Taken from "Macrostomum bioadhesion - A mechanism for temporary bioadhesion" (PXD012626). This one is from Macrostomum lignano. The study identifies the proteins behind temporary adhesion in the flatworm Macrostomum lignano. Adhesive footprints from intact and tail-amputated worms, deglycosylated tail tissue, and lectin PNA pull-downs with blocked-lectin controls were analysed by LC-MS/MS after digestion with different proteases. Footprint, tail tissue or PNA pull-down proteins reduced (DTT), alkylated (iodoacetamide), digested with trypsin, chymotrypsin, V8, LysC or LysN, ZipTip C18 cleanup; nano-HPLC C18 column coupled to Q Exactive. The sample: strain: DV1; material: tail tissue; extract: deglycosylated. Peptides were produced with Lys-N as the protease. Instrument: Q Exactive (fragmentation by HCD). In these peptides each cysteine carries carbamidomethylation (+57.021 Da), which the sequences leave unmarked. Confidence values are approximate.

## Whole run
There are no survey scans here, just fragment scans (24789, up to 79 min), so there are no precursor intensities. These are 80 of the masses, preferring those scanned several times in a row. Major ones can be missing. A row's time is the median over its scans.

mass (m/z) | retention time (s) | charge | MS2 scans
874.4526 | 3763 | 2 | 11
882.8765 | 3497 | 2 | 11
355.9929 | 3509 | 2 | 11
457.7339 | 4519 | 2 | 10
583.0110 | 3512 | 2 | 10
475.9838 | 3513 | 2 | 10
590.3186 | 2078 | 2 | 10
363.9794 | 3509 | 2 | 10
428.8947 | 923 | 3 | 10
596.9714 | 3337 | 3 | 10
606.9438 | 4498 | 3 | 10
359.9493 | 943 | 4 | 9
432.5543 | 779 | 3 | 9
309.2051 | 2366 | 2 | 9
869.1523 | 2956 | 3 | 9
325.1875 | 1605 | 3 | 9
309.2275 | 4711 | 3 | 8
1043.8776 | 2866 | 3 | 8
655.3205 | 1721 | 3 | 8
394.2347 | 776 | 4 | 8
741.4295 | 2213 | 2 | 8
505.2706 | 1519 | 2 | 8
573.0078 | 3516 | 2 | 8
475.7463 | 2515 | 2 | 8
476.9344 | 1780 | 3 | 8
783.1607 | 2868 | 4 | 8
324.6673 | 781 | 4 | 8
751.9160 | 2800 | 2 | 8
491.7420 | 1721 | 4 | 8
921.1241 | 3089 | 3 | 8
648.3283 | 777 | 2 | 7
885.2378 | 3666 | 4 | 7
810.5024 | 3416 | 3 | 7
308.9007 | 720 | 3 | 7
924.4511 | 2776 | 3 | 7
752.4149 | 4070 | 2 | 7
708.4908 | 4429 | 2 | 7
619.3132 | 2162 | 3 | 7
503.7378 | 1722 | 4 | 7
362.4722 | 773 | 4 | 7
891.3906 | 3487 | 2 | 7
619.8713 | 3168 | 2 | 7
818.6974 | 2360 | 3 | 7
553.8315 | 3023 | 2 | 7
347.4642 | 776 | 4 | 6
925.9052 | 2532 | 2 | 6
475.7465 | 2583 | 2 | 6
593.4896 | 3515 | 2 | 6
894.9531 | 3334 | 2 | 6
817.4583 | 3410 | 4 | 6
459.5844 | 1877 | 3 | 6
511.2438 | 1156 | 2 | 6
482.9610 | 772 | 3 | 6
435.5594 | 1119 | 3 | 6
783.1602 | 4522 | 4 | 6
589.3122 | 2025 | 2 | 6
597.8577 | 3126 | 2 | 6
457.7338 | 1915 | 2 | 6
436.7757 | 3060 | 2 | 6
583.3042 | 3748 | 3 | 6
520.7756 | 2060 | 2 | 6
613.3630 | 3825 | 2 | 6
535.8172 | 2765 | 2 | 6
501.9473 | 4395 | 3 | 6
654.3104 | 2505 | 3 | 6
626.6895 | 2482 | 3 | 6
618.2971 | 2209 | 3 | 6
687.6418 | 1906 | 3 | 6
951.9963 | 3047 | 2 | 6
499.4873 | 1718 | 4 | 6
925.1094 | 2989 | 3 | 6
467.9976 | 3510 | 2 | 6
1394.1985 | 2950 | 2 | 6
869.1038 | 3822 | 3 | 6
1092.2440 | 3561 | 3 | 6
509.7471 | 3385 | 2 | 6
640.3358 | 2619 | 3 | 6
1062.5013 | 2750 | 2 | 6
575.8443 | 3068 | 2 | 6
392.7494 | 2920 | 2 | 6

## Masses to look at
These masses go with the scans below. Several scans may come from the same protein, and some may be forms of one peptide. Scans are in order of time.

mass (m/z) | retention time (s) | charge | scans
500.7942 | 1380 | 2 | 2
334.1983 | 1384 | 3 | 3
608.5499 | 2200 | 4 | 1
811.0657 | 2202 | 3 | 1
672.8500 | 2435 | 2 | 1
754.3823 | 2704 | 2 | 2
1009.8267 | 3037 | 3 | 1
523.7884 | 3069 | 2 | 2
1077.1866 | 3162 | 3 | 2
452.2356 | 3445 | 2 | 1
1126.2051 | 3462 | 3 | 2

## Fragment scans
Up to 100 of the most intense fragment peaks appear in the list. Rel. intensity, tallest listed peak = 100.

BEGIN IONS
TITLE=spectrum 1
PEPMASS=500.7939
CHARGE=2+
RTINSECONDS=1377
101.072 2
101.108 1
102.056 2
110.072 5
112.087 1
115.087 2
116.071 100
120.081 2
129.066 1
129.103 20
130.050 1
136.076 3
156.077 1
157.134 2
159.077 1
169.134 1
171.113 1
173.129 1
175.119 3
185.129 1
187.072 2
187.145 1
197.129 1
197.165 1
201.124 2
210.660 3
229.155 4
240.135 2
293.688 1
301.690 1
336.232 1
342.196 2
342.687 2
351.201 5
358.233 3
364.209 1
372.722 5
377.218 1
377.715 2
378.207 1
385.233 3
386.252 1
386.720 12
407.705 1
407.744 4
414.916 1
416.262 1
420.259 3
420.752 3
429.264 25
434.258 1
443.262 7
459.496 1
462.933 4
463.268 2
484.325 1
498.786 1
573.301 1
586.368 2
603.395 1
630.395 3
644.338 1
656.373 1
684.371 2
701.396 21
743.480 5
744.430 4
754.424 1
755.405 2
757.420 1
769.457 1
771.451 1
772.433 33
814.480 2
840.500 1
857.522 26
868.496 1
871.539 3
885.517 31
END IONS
Peaks accounted for: y(1) +P (116.071), y(2) +L (229.155), b(3) +KTR (386.252), b(5) +TV (586.368), b(5)++ (293.688), b(6) +D (701.396), b(6)++ (351.201), b(7) +A (772.433), b(7)++ (386.720), b(8) +L (885.517), b(8)++ (443.262), y(7)-H2O++ (377.218), b(6)-NH3 (684.371), b(6)-H2O++ (342.196), b(6)-NH3++ (342.687), b(7)-H2O (754.424), b(7)-NH3 (755.405), b(7)-H2O++ (377.715), b(7)-NH3++ (378.207), b(8)-NH3 (868.496), b(8)-H2O++ (434.258), a(1) (101.108), a(8) (857.522), int(AL-CO) (157.134), int(DA-CO) (159.077), int(TV-CO) (173.129), int(AL) (185.129), int(DA) (187.072), int(TV) (201.124), imm. R-NH3 (112.087)
Hits: {"KTRTVDALP": "99%"}
Protein: Glutamine synthetase (A0A1I8GI57)

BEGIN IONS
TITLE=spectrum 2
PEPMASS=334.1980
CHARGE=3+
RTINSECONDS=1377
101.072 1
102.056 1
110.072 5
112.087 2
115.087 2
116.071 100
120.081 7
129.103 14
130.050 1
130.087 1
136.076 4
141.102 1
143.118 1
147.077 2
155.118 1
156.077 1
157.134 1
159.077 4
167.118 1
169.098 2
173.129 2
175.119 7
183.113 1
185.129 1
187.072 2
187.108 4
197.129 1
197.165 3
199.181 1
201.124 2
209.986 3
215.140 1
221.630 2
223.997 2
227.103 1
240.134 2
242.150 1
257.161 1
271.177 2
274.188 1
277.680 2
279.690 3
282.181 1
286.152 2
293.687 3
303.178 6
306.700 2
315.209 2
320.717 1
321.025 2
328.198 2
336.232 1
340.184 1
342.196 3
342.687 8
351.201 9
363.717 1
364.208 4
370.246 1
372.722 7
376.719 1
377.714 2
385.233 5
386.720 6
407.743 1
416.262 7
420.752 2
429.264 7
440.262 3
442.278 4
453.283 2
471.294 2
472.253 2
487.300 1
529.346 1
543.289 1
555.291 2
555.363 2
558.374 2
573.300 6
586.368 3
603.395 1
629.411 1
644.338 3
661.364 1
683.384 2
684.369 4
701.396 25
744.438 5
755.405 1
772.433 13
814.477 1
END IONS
The same neutral mass as scan 1, at another charge and at about the same time. Shared peaks include that scan's b(5), b(5)++, b(6), b(6)++, b(7), b(7)++ and y(1).
Peaks accounted for: y(1) +P (116.071), b(4) (487.300), b(5) +V (586.368), b(5)++ (293.687), b(6) +D (701.396), b(6)++ (351.201), b(7) +A (772.433), b(7)++ (386.720), y(3)-H2O (282.181), b(6)-H2O (683.384), b(6)-NH3 (684.369), b(6)-H2O++ (342.196), b(6)-NH3++ (342.687), b(7)-NH3 (755.405), b(7)-H2O++ (377.714), a(5) (558.374), a(7) (744.438), precursor-H2O+++ (328.198), int(AL-CO) (157.134), int(DA-CO) (159.077), int(TV-CO) (173.129), int(TV-H2O) (183.113), int(AL) (185.129), int(DA) (187.072), int(TV) (201.124), int(RTVD) (472.253), imm. R-NH3 (112.087)
Hits: {"KTRTVDALP": "99%"}
Protein: Glutamine synthetase (A0A1I8GI57)

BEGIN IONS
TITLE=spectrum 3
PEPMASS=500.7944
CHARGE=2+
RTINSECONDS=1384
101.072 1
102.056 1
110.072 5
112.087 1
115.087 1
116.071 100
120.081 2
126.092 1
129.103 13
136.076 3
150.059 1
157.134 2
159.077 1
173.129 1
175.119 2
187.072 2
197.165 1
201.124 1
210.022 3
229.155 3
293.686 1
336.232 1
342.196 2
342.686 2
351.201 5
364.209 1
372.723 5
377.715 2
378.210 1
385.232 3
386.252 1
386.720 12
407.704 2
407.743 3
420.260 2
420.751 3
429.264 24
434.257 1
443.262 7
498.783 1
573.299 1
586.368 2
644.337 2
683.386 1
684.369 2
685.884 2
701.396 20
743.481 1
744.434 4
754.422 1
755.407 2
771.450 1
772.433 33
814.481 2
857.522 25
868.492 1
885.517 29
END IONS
Same precursor as scan 1 and at about the same time. Shared peaks include scan 1's b(6), b(6)++, b(7), b(7)++, b(8), b(8)++, y(1) and y(2).
Peaks accounted for: y(1) +P (116.071), y(2) +L (229.155), b(3) +KTR (386.252), b(5) +TV (586.368), b(5)++ (293.686), b(6) +D (701.396), b(6)++ (351.201), b(7) +A (772.433), b(7)++ (386.720), b(8) +L (885.517), b(8)++ (443.262), b(6)-H2O (683.386), b(6)-NH3 (684.369), b(6)-H2O++ (342.196), b(6)-NH3++ (342.686), b(7)-H2O (754.422), b(7)-NH3 (755.407), b(7)-H2O++ (377.715), b(7)-NH3++ (378.210), b(8)-NH3 (868.492), b(8)-H2O++ (434.257), a(7) (744.434), a(8) (857.522), int(DA-CO) (159.077), int(TV-CO) (173.129), int(DA) (187.072), int(TV) (201.124), imm. R-NH3 (112.087)
Hits: {"KTRTVDALP": "99%"}
Protein: Glutamine synthetase (A0A1I8GI57)

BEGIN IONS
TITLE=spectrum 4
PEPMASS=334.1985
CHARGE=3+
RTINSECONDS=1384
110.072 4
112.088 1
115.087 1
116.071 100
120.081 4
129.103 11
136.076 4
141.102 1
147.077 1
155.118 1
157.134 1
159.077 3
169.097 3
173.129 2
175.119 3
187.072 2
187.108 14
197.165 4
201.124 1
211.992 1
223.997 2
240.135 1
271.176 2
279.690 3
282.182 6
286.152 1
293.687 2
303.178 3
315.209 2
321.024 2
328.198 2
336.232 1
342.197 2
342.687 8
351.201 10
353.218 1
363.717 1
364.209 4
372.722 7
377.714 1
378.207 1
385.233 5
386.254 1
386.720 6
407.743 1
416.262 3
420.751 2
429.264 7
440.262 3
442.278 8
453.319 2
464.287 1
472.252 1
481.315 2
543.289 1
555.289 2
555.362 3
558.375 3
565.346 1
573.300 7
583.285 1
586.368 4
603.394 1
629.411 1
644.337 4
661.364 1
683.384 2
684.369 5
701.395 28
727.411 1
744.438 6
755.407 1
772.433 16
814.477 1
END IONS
Same neutral mass as scan 1, at another charge and at about the same time. Shared peaks include scan 1's b(3), b(5), b(5)++, b(6), b(6)++, b(7), b(7)++ and y(1).
Peaks accounted for: y(1) +P (116.071), b(3) +KTR (386.254), b(5) +TV (586.368), b(5)++ (293.687), b(6) +D (701.395), b(6)++ (351.201), b(7) +A (772.433), b(7)++ (386.720), y(3)-H2O (282.182), b(6)-H2O (683.384), b(6)-NH3 (684.369), b(6)-H2O++ (342.197), b(6)-NH3++ (342.687), b(7)-NH3 (755.407), b(7)-H2O++ (377.714), b(7)-NH3++ (378.207), a(5) (558.375), a(7) (744.438), precursor-H2O+++ (328.198), int(DA-CO) (159.077), int(TV-CO) (173.129), int(DA) (187.072), int(TV) (201.124), int(RTVD) (472.252), imm. R-NH3 (112.088)
Hits: {"KTRTVDALP": "99%"}
Protein: Glutamine synthetase (A0A1I8GI57)

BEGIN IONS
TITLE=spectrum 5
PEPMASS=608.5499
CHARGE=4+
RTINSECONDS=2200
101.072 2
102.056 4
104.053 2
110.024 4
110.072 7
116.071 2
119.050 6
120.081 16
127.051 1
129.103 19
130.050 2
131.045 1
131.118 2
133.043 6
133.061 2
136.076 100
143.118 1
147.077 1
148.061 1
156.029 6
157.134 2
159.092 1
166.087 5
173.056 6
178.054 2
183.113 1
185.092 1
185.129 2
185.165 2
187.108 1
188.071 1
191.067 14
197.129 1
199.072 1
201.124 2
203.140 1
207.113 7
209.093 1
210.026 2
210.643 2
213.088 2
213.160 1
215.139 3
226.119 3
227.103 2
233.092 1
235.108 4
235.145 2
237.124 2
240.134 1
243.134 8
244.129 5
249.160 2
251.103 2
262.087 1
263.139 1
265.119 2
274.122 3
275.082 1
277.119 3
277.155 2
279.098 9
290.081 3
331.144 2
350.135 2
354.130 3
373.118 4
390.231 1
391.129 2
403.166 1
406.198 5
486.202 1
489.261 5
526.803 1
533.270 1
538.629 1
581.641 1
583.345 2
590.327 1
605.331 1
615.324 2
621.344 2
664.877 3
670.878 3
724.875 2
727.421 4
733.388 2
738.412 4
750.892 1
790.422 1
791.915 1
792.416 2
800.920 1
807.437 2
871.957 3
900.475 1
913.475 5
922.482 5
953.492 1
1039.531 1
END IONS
Peaks accounted for: y(2) +DG (191.067), y(3) +Y (354.130), b(2) +KD (244.129), b(11)++ (621.344), b(12)++ +V (670.878), b(13)++ +L (727.421), b(14)++ +C (807.437), b(14)+++ (538.629), b(15)++ +E (871.957), b(15)+++ (581.641), b(16)++ +T (922.482), b(16)+++ (615.324), b(18)++ +YA (1039.531), y(2)-H2O (173.056), b(2)-H2O (226.119), b(2)-NH3 (227.103), b(16)-H2O++ (913.475), int(DP-CO) (185.092), int(LV-CO) (185.165), int(YA-CO) (207.113), int(DP) (213.088), int(LV) (213.160), int(YA) (235.108), int(TY-CO) (237.124), int(YD-CO) (251.103), int(CE-CO) (262.087), int(TY) (265.119), int(LC) (274.122), int(YD) (279.098), int(CE) (290.081), int(AYD) (350.135), int(CET-H2O) (373.118), int(CET) (391.129), int(LCE) (403.166), imm. Q (101.072), imm. E (102.056), imm. F (120.081), imm. C(cam) (133.043), imm. Y (136.076)
Hits: {"KDPFRGGKNQLVLCETYAYDG": "90%"}
Protein: Glutamine synthetase (A0A1I8GI57)

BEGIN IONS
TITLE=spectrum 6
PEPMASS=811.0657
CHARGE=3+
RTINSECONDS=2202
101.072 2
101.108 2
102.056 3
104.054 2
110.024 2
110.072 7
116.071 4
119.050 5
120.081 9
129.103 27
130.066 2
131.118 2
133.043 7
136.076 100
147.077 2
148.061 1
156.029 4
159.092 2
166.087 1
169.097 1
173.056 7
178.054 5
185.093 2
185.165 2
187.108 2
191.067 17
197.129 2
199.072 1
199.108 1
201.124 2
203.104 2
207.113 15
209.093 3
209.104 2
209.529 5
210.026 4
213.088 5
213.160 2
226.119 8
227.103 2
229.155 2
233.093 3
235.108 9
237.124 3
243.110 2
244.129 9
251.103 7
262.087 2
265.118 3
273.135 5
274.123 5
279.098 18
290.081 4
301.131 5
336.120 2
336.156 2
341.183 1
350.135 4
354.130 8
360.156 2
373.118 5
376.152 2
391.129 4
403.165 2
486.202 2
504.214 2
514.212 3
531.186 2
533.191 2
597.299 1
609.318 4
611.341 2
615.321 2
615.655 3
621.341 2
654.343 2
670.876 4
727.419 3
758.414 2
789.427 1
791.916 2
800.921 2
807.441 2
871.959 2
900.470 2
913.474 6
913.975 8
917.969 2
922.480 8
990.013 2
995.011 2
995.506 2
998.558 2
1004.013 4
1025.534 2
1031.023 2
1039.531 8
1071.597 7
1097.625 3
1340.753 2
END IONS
The same neutral mass as scan 5, at another charge and at about the same time. Recurring here: that scan's b(12)++, b(13)++, b(14)++, b(15)++, b(16)++, b(18)++, y(2) and y(3).
Peaks accounted for: y(2) +DG (191.067), y(3) +Y (354.130), b(2) +KD (244.129), b(3) +P (341.183), b(11)++ (621.341), b(12) +V (1340.753), b(12)++ (670.876), b(13)++ +L (727.419), b(14)++ +C (807.441), b(15)++ +E (871.959), b(16)++ +T (922.480), b(17)++ +Y (1004.013), b(18)++ +A (1039.531), y(2)-H2O (173.056), y(3)-H2O (336.120), b(2)-H2O (226.119), b(2)-NH3 (227.103), b(16)-H2O++ (913.474), b(16)-NH3++ (913.975), b(17)-H2O++ (995.011), b(17)-NH3++ (995.506), b(18)-NH3++ (1031.023), a(1) (101.108), int(DP-CO) (185.093), int(LV-CO) (185.165), int(YA-CO) (207.113), int(DP) (213.088), int(LV) (213.160), int(YA) (235.108), int(TY-CO) (237.124), int(NQ) (243.110), int(YD-CO) (251.103), int(CE-CO) (262.087), int(TY) (265.118), int(LC) (274.123), int(YD) (279.098), int(CE) (290.081), int(TYA) (336.156), int(AYD) (350.135), int(DPF) (360.156), int(CET-H2O) (373.118), int(CET) (391.129), int(LCE) (403.165), int(LCET) (504.214), imm. Q (101.072), imm. E (102.056), imm. F (120.081), imm. C(cam) (133.043), imm. Y (136.076)
Hits: {"KDPFRGGKNQLVLCETYAYDG": "99%"}
Protein: Glutamine synthetase (A0A1I8GI57)

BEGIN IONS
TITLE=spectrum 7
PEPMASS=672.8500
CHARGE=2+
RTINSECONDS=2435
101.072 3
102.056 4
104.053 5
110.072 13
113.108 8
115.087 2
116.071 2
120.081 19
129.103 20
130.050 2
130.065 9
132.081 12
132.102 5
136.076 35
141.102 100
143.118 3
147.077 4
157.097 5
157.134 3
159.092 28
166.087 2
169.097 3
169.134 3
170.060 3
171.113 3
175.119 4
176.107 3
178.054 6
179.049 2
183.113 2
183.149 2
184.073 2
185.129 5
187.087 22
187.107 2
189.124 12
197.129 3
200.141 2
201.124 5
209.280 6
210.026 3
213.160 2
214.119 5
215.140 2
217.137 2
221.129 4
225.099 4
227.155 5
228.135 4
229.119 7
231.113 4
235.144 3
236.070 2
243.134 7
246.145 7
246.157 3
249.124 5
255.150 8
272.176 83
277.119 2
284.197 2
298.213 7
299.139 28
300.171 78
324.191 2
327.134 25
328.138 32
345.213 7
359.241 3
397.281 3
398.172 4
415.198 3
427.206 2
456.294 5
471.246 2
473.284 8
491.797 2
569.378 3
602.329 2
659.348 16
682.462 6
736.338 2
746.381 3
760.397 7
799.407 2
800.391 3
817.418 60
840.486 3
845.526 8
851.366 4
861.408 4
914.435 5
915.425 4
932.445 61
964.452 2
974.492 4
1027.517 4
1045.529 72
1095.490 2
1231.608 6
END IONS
Peaks accounted for: y(2) +RA (246.157), y(3) +L (359.241), y(4) +N (473.284), y(5) +E (602.329), y(6) +G (659.348), y(7) +T (760.397), y(8) +G (817.418), y(9) +D (932.445), y(10) +I (1045.529), y(11) +W (1231.608), b(2) +IW (300.171), y(8)-H2O (799.407), y(8)-NH3 (800.391), y(9)-H2O (914.435), y(9)-NH3 (915.425), y(10)-H2O (1027.517), a(2) (272.176), int(NL-CO) (200.141), int(ID-CO) (201.124), int(NL) (228.135), int(ID) (229.119), int(WID) (415.198), imm. E (102.056), imm. W (159.092)
Hits: {"IWIDGTGENLRA": "99%"}
Protein: Glutamine synthetase (A0A1I8GI57)

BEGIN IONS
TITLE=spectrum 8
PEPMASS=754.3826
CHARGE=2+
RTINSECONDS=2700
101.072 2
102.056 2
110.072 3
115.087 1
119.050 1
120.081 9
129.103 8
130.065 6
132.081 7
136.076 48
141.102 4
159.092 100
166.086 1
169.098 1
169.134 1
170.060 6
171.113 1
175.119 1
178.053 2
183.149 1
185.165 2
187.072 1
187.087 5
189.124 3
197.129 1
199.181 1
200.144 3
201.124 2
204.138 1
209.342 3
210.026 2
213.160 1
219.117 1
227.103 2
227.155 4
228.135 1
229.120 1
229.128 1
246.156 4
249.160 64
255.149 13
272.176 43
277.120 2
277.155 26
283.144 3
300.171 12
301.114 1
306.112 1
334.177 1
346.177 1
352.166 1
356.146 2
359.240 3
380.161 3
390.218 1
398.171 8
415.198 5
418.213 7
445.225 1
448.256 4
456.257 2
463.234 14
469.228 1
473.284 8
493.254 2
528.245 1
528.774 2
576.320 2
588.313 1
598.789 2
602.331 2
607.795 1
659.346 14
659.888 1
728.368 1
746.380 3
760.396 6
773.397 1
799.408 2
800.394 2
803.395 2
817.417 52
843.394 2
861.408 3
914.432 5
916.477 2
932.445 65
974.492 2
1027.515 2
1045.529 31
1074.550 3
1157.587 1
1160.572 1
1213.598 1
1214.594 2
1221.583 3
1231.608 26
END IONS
Compared with scan 7, the neutral mass is about 163.07 Da heavier. Shared peaks include scan 7's y(4), y(5), y(6), y(7), y(8), y(9), y(10) and y(11). Moved by the same mass: that scan's b(2) to 463.234 (b(3) here).
Peaks accounted for: y(2) +RA (246.156), y(3) +L (359.240), y(4) +N (473.284), y(5) +E (602.331), y(6) +G (659.346), y(7) +T (760.396), y(8) +G (817.417), y(9) +D (932.445), y(10) +I (1045.529), y(11) +W (1231.608), b(2) +YI (277.155), b(3) +W (463.234), b(4) +I (576.320), y(2)-NH3 (229.128), y(4)-NH3 (456.257), y(8)-H2O (799.408), y(8)-NH3 (800.394), y(9)-H2O (914.432), y(10)-H2O (1027.515), y(11)-H2O (1213.598), y(11)-NH3++ (607.795), b(3)-H2O (445.225), a(2) (249.160), int(GE) (187.072), int(ID-CO) (201.124), int(NL) (228.135), int(ID) (229.120), int(IW-CO) (272.176), int(IW) (300.171), int(GEN) (301.114), int(WID) (415.198), imm. E (102.056), imm. Y (136.076), imm. W (159.092), y(11)-H2O isotope (1214.594)
Hits: {"YIWIDGTGENLRA": "99%"}
Protein: Glutamine synthetase (A0A1I8GI57)

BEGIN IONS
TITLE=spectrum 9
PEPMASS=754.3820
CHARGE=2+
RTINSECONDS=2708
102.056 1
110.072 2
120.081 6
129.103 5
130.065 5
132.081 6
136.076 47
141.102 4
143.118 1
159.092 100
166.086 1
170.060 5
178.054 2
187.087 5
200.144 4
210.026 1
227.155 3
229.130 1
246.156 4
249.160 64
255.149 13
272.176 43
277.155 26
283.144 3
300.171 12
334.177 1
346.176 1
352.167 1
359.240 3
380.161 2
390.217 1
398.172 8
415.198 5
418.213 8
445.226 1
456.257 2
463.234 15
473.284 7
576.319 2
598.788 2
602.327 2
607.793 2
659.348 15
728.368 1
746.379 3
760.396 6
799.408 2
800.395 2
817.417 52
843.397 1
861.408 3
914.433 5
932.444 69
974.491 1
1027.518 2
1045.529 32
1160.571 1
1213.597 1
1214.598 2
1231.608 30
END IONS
Same precursor as scan 8 and at about the same time. The peaks in common include that scan's y(4), y(5), y(6), y(7), y(8), y(9), y(10) and y(11).
Peaks accounted for: y(2) +RA (246.156), y(3) +L (359.240), y(4) +N (473.284), y(5) +E (602.327), y(6) +G (659.348), y(7) +T (760.396), y(8) +G (817.417), y(9) +D (932.444), y(10) +I (1045.529), y(11) +W (1231.608), b(2) +YI (277.155), b(3) +W (463.234), b(4) +I (576.319), y(2)-NH3 (229.130), y(4)-NH3 (456.257), y(8)-H2O (799.408), y(8)-NH3 (800.395), y(9)-H2O (914.433), y(10)-H2O (1027.518), y(11)-H2O (1213.597), y(11)-NH3++ (607.793), b(3)-H2O (445.226), a(2) (249.160), int(IW-CO) (272.176), int(IW) (300.171), int(WID) (415.198), imm. E (102.056), imm. Y (136.076), imm. W (159.092), y(11)-H2O isotope (1214.598)
Hits: {"YIWIDGTGENLRA": "99%"}
Protein: Glutamine synthetase (A0A1I8GI57)

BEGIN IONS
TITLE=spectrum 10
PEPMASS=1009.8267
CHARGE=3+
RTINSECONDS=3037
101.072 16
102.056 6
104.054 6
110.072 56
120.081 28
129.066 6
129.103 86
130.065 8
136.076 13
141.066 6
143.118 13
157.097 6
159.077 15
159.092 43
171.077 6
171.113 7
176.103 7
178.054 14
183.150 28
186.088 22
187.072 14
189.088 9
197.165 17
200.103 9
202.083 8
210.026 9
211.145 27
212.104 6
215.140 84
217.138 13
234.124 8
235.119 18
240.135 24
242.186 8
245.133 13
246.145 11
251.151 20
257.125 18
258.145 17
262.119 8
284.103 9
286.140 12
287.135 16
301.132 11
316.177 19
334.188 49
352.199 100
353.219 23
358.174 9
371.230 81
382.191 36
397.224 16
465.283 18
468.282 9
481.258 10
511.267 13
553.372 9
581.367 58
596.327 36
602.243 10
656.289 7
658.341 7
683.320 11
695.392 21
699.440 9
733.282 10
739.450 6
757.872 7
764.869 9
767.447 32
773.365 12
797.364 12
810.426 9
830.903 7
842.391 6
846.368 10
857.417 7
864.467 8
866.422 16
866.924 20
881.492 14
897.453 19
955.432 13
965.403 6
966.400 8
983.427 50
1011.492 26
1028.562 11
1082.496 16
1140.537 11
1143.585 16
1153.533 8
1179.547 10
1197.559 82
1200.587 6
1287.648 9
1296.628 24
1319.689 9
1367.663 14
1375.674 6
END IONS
Peaks accounted for: y(2) +PV (215.140), y(3) +H (352.199), y(4) +I (465.283), y(5) +M (596.327), y(6) +V (695.392), y(7) +D (810.426), y(8) +S (897.453), y(9) +N (1011.492), y(10) +E (1140.537), y(11) +G (1197.559), y(12) +V (1296.628), y(13) +A (1367.663), b(2) +KE (258.145), b(3) +L (371.230), b(4) +P (468.282), b(5) +I (581.367), b(6) +W (767.447), b(7) +N (881.492), b(8) +F (1028.562), b(9) +D (1143.585), b(11) +GS (1287.648), b(15)++ (830.903), b(16)++ +A (866.422), y(3)-H2O (334.188), y(11)-H2O (1179.547), b(2)-H2O (240.135), b(3)-H2O (353.219), b(7)-NH3 (864.467), b(14)-H2O++ (757.872), b(16)-H2O++ (857.417), a(5) (553.372), a(6) (739.450), int(VG-CO) (129.103), int(TG-H2O) (141.066), int(AV-CO) (143.118), int(VG) (157.097), int(TG) (159.077), int(ST-H2O) (171.077), int(AV) (171.113), int(LP-CO) (183.150), int(GQ) (186.088), int(GE) (187.072), int(ST) (189.088), int(QA) (200.103), int(NS) (202.083), int(LP) (211.145), int(MI-CO) (217.138), int(NF-CO) (234.124), int(HP) (235.119), int(MI) (245.133), int(IH) (251.151), int(GQA) (257.125), int(NF) (262.119), int(VGE) (286.140), int(TGQ) (287.135), int(WN) (301.132), int(TGQA) (358.174), int(MIH) (382.191), int(PIW) (397.224), int(VMIH) (481.258), int(PIWN) (511.267), int(PIWNF) (658.341), int(PIWNFD) (773.365), imm. Q (101.072), imm. E (102.056), imm. M (104.054), imm. H (110.072), imm. F (120.081), imm. W (159.092), b(16)++ isotope (866.924)
Hits: {"KELPIWNFDGSSTGQAVGENSDVMIHPV": "99%"}
Protein: Glutamine synthetase (A0A1I8GI57)

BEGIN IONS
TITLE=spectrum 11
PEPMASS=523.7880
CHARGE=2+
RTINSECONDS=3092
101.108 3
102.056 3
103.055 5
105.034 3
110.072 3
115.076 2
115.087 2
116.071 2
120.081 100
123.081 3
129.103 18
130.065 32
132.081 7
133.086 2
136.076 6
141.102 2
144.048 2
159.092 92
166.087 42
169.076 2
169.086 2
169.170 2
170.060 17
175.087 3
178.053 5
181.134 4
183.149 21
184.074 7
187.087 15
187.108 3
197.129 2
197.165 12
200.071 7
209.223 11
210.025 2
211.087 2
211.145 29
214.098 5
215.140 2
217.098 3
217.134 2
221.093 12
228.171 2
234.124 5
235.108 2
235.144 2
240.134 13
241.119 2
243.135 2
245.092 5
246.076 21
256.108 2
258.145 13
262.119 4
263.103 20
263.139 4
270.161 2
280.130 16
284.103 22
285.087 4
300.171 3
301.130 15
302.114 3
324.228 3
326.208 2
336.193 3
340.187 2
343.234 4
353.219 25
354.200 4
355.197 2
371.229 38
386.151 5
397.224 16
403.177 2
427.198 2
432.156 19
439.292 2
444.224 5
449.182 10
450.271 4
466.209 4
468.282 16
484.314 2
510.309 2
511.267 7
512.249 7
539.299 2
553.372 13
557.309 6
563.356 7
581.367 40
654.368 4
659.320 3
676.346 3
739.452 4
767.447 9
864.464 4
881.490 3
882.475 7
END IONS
Against scan 10, the neutral mass is about 1980.90 Da lighter. Recurring here: that scan's b(2), b(3), b(4), b(5), b(6) and b(7).
Peaks accounted for: y(1) +F (166.087), y(2) +N (280.130), y(3) +W (466.209), y(5) +PI (676.346), b(2) +KE (258.145), b(3) +L (371.229), b(4) +P (468.282), b(5) +I (581.367), b(6) +W (767.447), b(7) +N (881.490), y(2)-H2O (262.119), y(2)-NH3 (263.103), y(3)-NH3 (449.182), y(5)-NH3 (659.320), b(2)-H2O (240.134), b(2)-NH3 (241.119), b(3)-H2O (353.219), b(3)-NH3 (354.200), b(4)-H2O (450.271), b(5)-H2O (563.356), b(7)-NH3 (864.464), a(1) (101.108), a(3) (343.234), a(5) (553.372), a(6) (739.452), int(LP-CO) (183.149), int(LP) (211.145), int(EL-CO) (215.140), int(EL) (243.135), int(IW) (300.171), int(WN) (301.130), int(LPI) (324.228), int(ELP) (340.187), int(PIW) (397.224), int(LPIW) (510.309), int(PIWN) (511.267), imm. E (102.056), imm. F (120.081), imm. W (159.092)
Hits: {"KELPIWNF": "99%"}
Protein: Glutamine synthetase (A0A1I8GI57)

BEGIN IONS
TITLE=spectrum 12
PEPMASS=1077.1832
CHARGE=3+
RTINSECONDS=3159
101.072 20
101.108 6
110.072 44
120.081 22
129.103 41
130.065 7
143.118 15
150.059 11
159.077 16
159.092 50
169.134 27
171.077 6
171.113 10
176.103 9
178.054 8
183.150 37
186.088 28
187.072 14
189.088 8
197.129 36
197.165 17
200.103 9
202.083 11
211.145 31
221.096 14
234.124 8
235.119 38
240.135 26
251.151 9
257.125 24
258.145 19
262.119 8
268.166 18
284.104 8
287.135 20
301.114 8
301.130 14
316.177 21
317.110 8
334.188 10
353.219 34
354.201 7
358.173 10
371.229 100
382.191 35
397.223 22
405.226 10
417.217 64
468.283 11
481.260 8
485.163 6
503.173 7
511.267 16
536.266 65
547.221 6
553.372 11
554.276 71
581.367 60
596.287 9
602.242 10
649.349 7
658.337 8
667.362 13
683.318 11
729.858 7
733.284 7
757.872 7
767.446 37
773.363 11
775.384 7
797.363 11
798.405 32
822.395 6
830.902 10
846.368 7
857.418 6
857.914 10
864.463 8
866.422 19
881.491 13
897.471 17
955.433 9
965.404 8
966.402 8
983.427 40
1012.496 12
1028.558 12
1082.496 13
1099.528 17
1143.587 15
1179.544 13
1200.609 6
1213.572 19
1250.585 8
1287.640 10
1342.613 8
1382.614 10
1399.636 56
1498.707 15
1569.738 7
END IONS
Relative to scan 10, this peptide measures about 202.07 Da heavier. Shared peaks include that scan's b(5), b(6), b(7), b(8), b(9), b(11), b(15)++ and b(16)++. Shifted by that mass: scan 10's y(2) to 417.217 (y(4) here), y(3) to 554.276 (y(5) here), y(4) to 667.362 (y(6) here), y(5) to 798.405 (y(7) here), y(6) to 897.471 (y(8) here).
Peaks accounted for: y(1) +M (150.059), y(2) +A (221.096), y(4) +PV (417.217), y(5) +H (554.276), y(6) +I (667.362), y(6)++ (334.188), y(7) +M (798.405), y(8) +V (897.471), y(9) +D (1012.496), y(10) +S (1099.528), y(11) +N (1213.572), y(12) +E (1342.613), y(13) +G (1399.636), y(14) +V (1498.707), y(15) +A (1569.738), b(2) +KE (258.145), b(3) +L (371.229), b(4) +P (468.283), b(5) +I (581.367), b(6) +W (767.446), b(7) +N (881.491), b(8) +F (1028.558), b(9) +D (1143.587), b(10) +G (1200.609), b(11) +S (1287.640), b(15)++ (830.902), b(16)++ +A (866.422), y(13)-NH3 (1382.614), b(2)-H2O (240.135), b(3)-H2O (353.219), b(3)-NH3 (354.201), b(7)-NH3 (864.463), b(14)-H2O++ (757.872), b(15)-NH3++ (822.395), b(16)-H2O++ (857.418), b(16)-NH3++ (857.914), a(1) (101.108), a(5) (553.372), int(AV-CO) (143.118), int(TG) (159.077), int(PV-CO) (169.134), int(ST-H2O) (171.077), int(AV) (171.113), int(LP-CO) (183.150), int(GQ) (186.088), int(GE) (187.072), int(ST) (189.088), int(PV) (197.129), int(QA) (200.103), int(NS) (202.083), int(LP) (211.145), int(NF-CO) (234.124), int(HP) (235.119), int(IH) (251.151), int(GQA) (257.125), int(NF) (262.119), int(PVA) (268.166), int(TGQ) (287.135), int(GEN) (301.114), int(WN) (301.130), int(NSD) (317.110), int(TGQA) (358.173), int(MIH) (382.191), int(PIW) (397.223), int(HPVA) (405.226), int(VMIH) (481.260), int(PIWN) (511.267), int(PIWNF) (658.337), int(PIWNFD) (773.363), imm. Q (101.072), imm. H (110.072), imm. F (120.081), imm. W (159.092)
Hits: {"KELPIWNFDGSSTGQAVGENSDVMIHPVAM": "99%"}
Protein: Glutamine synthetase (A0A1I8GI57)

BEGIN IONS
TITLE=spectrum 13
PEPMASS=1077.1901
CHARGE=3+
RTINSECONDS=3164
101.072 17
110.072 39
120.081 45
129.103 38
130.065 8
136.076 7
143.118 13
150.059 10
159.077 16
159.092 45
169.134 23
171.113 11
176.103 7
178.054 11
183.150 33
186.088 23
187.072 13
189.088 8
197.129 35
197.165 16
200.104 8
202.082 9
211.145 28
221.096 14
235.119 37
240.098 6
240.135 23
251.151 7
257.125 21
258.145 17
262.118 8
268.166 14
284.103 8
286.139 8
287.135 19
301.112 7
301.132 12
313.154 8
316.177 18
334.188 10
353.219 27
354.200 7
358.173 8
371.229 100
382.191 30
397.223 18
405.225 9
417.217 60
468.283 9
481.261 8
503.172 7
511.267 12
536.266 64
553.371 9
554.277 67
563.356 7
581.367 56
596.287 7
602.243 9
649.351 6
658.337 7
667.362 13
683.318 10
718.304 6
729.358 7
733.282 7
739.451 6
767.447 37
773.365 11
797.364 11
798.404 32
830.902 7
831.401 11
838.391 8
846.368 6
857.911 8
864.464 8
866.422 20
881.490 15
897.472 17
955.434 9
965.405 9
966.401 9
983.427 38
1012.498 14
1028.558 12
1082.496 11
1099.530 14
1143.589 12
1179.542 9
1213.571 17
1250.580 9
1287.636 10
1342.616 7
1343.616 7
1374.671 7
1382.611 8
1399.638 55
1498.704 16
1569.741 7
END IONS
Same precursor as scan 12 and at about the same time. Recurring here: scan 12's y(8), y(9), y(10), y(11), y(12), y(13), y(14) and y(15).
Peaks accounted for: y(1) +M (150.059), y(2) +A (221.096), y(4) +PV (417.217), y(5) +H (554.277), y(6) +I (667.362), y(6)++ (334.188), y(7) +M (798.404), y(8) +V (897.472), y(9) +D (1012.498), y(10) +S (1099.530), y(11) +N (1213.571), y(12) +E (1342.616), y(13) +G (1399.638), y(14) +V (1498.704), y(15) +A (1569.741), b(2) +KE (258.145), b(3) +L (371.229), b(4) +P (468.283), b(5) +I (581.367), b(6) +W (767.447), b(7) +N (881.490), b(8) +F (1028.558), b(9) +D (1143.589), b(11) +GS (1287.636), b(12) +S (1374.671), b(15)++ +TGQ (830.902), b(16)++ +A (866.422), y(13)-NH3 (1382.611), b(2)-H2O (240.135), b(3)-H2O (353.219), b(3)-NH3 (354.200), b(5)-H2O (563.356), b(7)-NH3 (864.464), b(13)-H2O++ (729.358), b(16)-NH3++ (857.911), a(5) (553.371), a(6) (739.451), int(AV-CO) (143.118), int(TG) (159.077), int(PV-CO) (169.134), int(AV) (171.113), int(LP-CO) (183.150), int(GQ) (186.088), int(GE) (187.072), int(ST) (189.088), int(PV) (197.129), int(QA) (200.104), int(NS) (202.082), int(LP) (211.145), int(HP) (235.119), int(IH) (251.151), int(GQA) (257.125), int(NF) (262.118), int(PVA) (268.166), int(VGE) (286.139), int(TGQ) (287.135), int(GEN) (301.112), int(WN) (301.132), int(TGQA) (358.173), int(MIH) (382.191), int(PIW) (397.223), int(HPVA) (405.225), int(VMIH) (481.261), int(PIWN) (511.267), int(PIWNF) (658.337), int(PIWNFD) (773.365), imm. Q (101.072), imm. H (110.072), imm. F (120.081), imm. W (159.092), b(15)++ isotope (831.401), y(12) isotope (1343.616)
Hits: {"KELPIWNFDGSSTGQAVGENSDVMIHPVAM": "90%"}
Protein: Glutamine synthetase (A0A1I8GI57)

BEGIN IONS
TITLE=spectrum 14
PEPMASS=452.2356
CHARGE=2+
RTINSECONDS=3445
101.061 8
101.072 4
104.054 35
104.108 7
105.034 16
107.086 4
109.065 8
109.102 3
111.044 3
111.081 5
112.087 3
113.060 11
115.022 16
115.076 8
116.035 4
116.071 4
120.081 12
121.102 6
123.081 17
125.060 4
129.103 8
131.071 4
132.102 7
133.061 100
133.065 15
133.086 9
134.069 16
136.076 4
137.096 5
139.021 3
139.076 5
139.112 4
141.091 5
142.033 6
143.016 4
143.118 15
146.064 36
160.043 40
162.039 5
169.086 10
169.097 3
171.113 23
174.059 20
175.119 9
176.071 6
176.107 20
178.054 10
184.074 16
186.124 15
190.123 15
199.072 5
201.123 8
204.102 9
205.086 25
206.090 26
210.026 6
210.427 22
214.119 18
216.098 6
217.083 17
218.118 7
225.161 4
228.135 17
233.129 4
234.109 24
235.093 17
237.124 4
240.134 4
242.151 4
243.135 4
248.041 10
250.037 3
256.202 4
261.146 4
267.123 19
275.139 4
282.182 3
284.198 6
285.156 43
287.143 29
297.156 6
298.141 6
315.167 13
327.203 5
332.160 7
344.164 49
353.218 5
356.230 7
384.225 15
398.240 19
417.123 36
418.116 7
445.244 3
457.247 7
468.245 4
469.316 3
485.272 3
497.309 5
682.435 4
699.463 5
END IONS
Peaks accounted for: y(1) +N (133.061), y(2) +T (234.109), b(1) +(ac)-M (174.059), b(2) +L (287.143), b(3) +G (344.164), b(4) +I (457.247), y(1)-NH3 (116.035), y(2)-H2O (216.098), y(2)-NH3 (217.083), y(3)-H2O (315.167), a(1) (146.064), int(LGI) (284.198), int(GIN) (285.156), int(INV) (327.203), int(GINV) (384.225), int(LGIN) (398.240), imm. M (104.054)
Hits: {"(ac)-MLGINVTN": "90%"}
Protein: Glutamine synthetase (A0A1I8GI57)

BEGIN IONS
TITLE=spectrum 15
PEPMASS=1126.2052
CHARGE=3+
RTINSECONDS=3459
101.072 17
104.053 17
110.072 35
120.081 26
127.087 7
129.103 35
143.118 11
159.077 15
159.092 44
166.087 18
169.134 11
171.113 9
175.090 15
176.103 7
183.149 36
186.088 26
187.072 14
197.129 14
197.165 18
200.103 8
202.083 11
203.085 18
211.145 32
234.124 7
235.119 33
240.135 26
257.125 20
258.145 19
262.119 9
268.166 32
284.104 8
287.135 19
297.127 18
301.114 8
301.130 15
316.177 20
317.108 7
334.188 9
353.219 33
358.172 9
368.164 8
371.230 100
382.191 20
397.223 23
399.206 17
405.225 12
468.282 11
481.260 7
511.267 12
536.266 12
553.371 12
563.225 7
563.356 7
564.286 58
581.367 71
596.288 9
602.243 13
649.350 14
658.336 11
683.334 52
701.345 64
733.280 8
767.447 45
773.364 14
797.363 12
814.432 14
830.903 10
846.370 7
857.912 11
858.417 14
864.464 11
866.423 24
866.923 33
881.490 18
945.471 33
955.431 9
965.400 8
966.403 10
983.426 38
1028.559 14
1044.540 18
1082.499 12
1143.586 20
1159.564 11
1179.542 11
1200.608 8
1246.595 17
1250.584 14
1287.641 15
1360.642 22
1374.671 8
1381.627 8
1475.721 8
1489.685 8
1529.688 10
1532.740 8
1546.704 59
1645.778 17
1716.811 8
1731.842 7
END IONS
Compared with scan 13, the neutral mass is about 147.05 Da heavier. Recurring here: that scan's b(6), b(7), b(8), b(9), b(11), b(12), b(15)++ and b(16)++. Moved by the same mass: scan 13's y(8) to 1044.540 (y(9) here), y(9) to 1159.564 (y(10) here), y(10) to 1246.595 (y(11) here), y(11) to 1360.642 (y(12) here), y(12) to 1489.685 (y(13) here).
Peaks accounted for: y(1) +F (166.087), y(2) +M (297.127), y(3) +A (368.164), y(5) +PV (564.286), y(6) +H (701.345), y(7) +I (814.432), y(8) +M (945.471), y(9) +V (1044.540), y(10) +D (1159.564), y(11) +S (1246.595), y(12) +N (1360.642), y(13) +E (1489.685), y(14) +G (1546.704), y(15) +V (1645.778), y(16) +A (1716.811), b(2) +KE (258.145), b(3) +L (371.230), b(4) +P (468.282), b(5) +I (581.367), b(6) +W (767.447), b(7) +N (881.490), b(8) +F (1028.559), b(9) +D (1143.586), b(10) +G (1200.608), b(11) +S (1287.641), b(12) +S (1374.671), b(13) +T (1475.721), b(14) +G (1532.740), b(15)++ +Q (830.903), b(16) +A (1731.842), b(16)++ (866.423), y(14)-NH3 (1529.688), b(2)-H2O (240.135), b(3)-H2O (353.219), b(5)-H2O (563.356), b(7)-NH3 (864.464), b(16)-NH3++ (857.912), a(5) (553.371), int(AV-CO) (143.118), int(TG) (159.077), int(PV-CO) (169.134), int(AV) (171.113), int(AM-CO) (175.090), int(LP-CO) (183.149), int(GQ) (186.088), int(GE) (187.072), int(PV) (197.129), int(QA) (200.103), int(NS) (202.083), int(AM) (203.085), int(LP) (211.145), int(NF-CO) (234.124), int(HP) (235.119), int(GQA) (257.125), int(NF) (262.119), int(PVA) (268.166), int(TGQ) (287.135), int(GEN) (301.114), int(WN) (301.130), int(NSD) (317.108), int(HPV) (334.188), int(TGQA) (358.172), int(MIH) (382.191), int(PIW) (397.223), int(PVAM) (399.206), int(HPVA) (405.225), int(VMIH) (481.260), int(PIWN) (511.267), int(WNFD) (563.225), int(PIWNF) (658.336), int(PIWNFD) (773.364), imm. Q (101.072), imm. M (104.053), imm. H (110.072), imm. F (120.081), imm. W (159.092), b(16)-NH3++ isotope (858.417), b(16)++ isotope (866.923)
Hits: {"KELPIWNFDGSSTGQAVGENSDVMIHPVAMF": "99%"}
Protein: Glutamine synthetase (A0A1I8GI57)

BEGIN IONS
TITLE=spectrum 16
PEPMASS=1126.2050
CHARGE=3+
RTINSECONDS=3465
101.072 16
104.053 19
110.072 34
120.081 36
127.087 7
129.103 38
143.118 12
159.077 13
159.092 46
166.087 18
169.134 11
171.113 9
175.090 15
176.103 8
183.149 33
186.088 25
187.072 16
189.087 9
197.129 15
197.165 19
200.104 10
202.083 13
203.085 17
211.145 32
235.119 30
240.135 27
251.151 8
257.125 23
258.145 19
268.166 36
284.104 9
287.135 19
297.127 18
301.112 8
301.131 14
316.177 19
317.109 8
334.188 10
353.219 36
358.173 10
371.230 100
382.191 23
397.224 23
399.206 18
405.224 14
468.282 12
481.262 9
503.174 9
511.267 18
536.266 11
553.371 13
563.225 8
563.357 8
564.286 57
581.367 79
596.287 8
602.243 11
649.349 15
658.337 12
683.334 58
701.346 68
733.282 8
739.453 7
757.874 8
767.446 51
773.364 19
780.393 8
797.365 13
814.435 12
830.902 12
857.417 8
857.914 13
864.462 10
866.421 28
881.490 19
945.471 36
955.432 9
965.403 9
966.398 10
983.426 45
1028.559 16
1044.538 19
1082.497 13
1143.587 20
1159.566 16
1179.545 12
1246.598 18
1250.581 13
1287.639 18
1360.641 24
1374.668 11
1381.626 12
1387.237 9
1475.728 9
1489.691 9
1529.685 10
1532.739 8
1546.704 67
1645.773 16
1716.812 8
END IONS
Same precursor as scan 15 and at about the same time. Recurring here: that scan's y(9), y(10), y(11), y(12), y(13), y(14), y(15) and y(16).
Peaks accounted for: y(1) +F (166.087), y(2) +M (297.127), y(5) +PVA (564.286), y(6) +H (701.346), y(7) +I (814.435), y(8) +M (945.471), y(9) +V (1044.538), y(10) +D (1159.566), y(11) +S (1246.598), y(12) +N (1360.641), y(13) +E (1489.691), y(14) +G (1546.704), y(15) +V (1645.773), y(16) +A (1716.812), b(2) +KE (258.145), b(3) +L (371.230), b(4) +P (468.282), b(5) +I (581.367), b(6) +W (767.446), b(7) +N (881.490), b(8) +F (1028.559), b(9) +D (1143.587), b(11) +GS (1287.639), b(12) +S (1374.668), b(13) +T (1475.728), b(14) +G (1532.739), b(15)++ +Q (830.902), b(16)++ +A (866.421), y(14)-NH3 (1529.685), b(2)-H2O (240.135), b(3)-H2O (353.219), b(5)-H2O (563.357), b(7)-NH3 (864.462), b(14)-H2O++ (757.874), b(16)-H2O++ (857.417), b(16)-NH3++ (857.914), a(5) (553.371), a(6) (739.453), int(AV-CO) (143.118), int(TG) (159.077), int(PV-CO) (169.134), int(AV) (171.113), int(AM-CO) (175.090), int(LP-CO) (183.149), int(GQ) (186.088), int(GE) (187.072), int(ST) (189.087), int(PV) (197.129), int(QA) (200.104), int(NS) (202.083), int(AM) (203.085), int(LP) (211.145), int(HP) (235.119), int(IH) (251.151), int(GQA) (257.125), int(PVA) (268.166), int(TGQ) (287.135), int(GEN) (301.112), int(WN) (301.131), int(NSD) (317.109), int(HPV) (334.188), int(TGQA) (358.173), int(MIH) (382.191), int(PIW) (397.224), int(PVAM) (399.206), int(HPVA) (405.224), int(VMIH) (481.262), int(PIWN) (511.267), int(WNFD) (563.225), int(PIWNF) (658.337), int(PIWNFD) (773.364), imm. Q (101.072), imm. M (104.053), imm. H (110.072), imm. F (120.081), imm. W (159.092)
Hits: {"KELPIWNFDGSSTGQAVGENSDVMIHPVAMF": "99%"}
Protein: Glutamine synthetase (A0A1I8GI57)

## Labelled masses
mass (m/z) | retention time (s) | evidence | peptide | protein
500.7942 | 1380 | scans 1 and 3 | KTRTVDALP | Glutamine synthetase (A0A1I8GI57)
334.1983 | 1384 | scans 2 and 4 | KTRTVDALP | Glutamine synthetase (A0A1I8GI57)
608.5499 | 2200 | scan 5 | KDPFRGGKNQLVLCETYAYDG | Glutamine synthetase (A0A1I8GI57)
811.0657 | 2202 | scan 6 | KDPFRGGKNQLVLCETYAYDG | Glutamine synthetase (A0A1I8GI57)
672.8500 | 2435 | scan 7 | IWIDGTGENLRA | Glutamine synthetase (A0A1I8GI57)
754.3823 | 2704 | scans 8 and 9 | YIWIDGTGENLRA | Glutamine synthetase (A0A1I8GI57)
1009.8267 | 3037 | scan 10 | KELPIWNFDGSSTGQAVGENSDVMIHPV | Glutamine synthetase (A0A1I8GI57)
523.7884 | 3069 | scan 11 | KELPIWNF | Glutamine synthetase (A0A1I8GI57)
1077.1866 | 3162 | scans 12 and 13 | KELPIWNFDGSSTGQAVGENSDVMIHPVAM | Glutamine synthetase (A0A1I8GI57)
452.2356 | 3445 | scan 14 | (ac)-MLGINVTN | Glutamine synthetase (A0A1I8GI57)
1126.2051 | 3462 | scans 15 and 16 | KELPIWNFDGSSTGQAVGENSDVMIHPVAMF | Glutamine synthetase (A0A1I8GI57)

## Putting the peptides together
- Scans 1, 2, 3, 4, 5, 6, 7, 8, 9, 10, 11, 12, 13, 14, 15 and 16: 9 peptides of Glutamine synthetase (A0A1I8GI57). These scans cover residues 1-8, 29-50 and 54-105 of its 743 residues.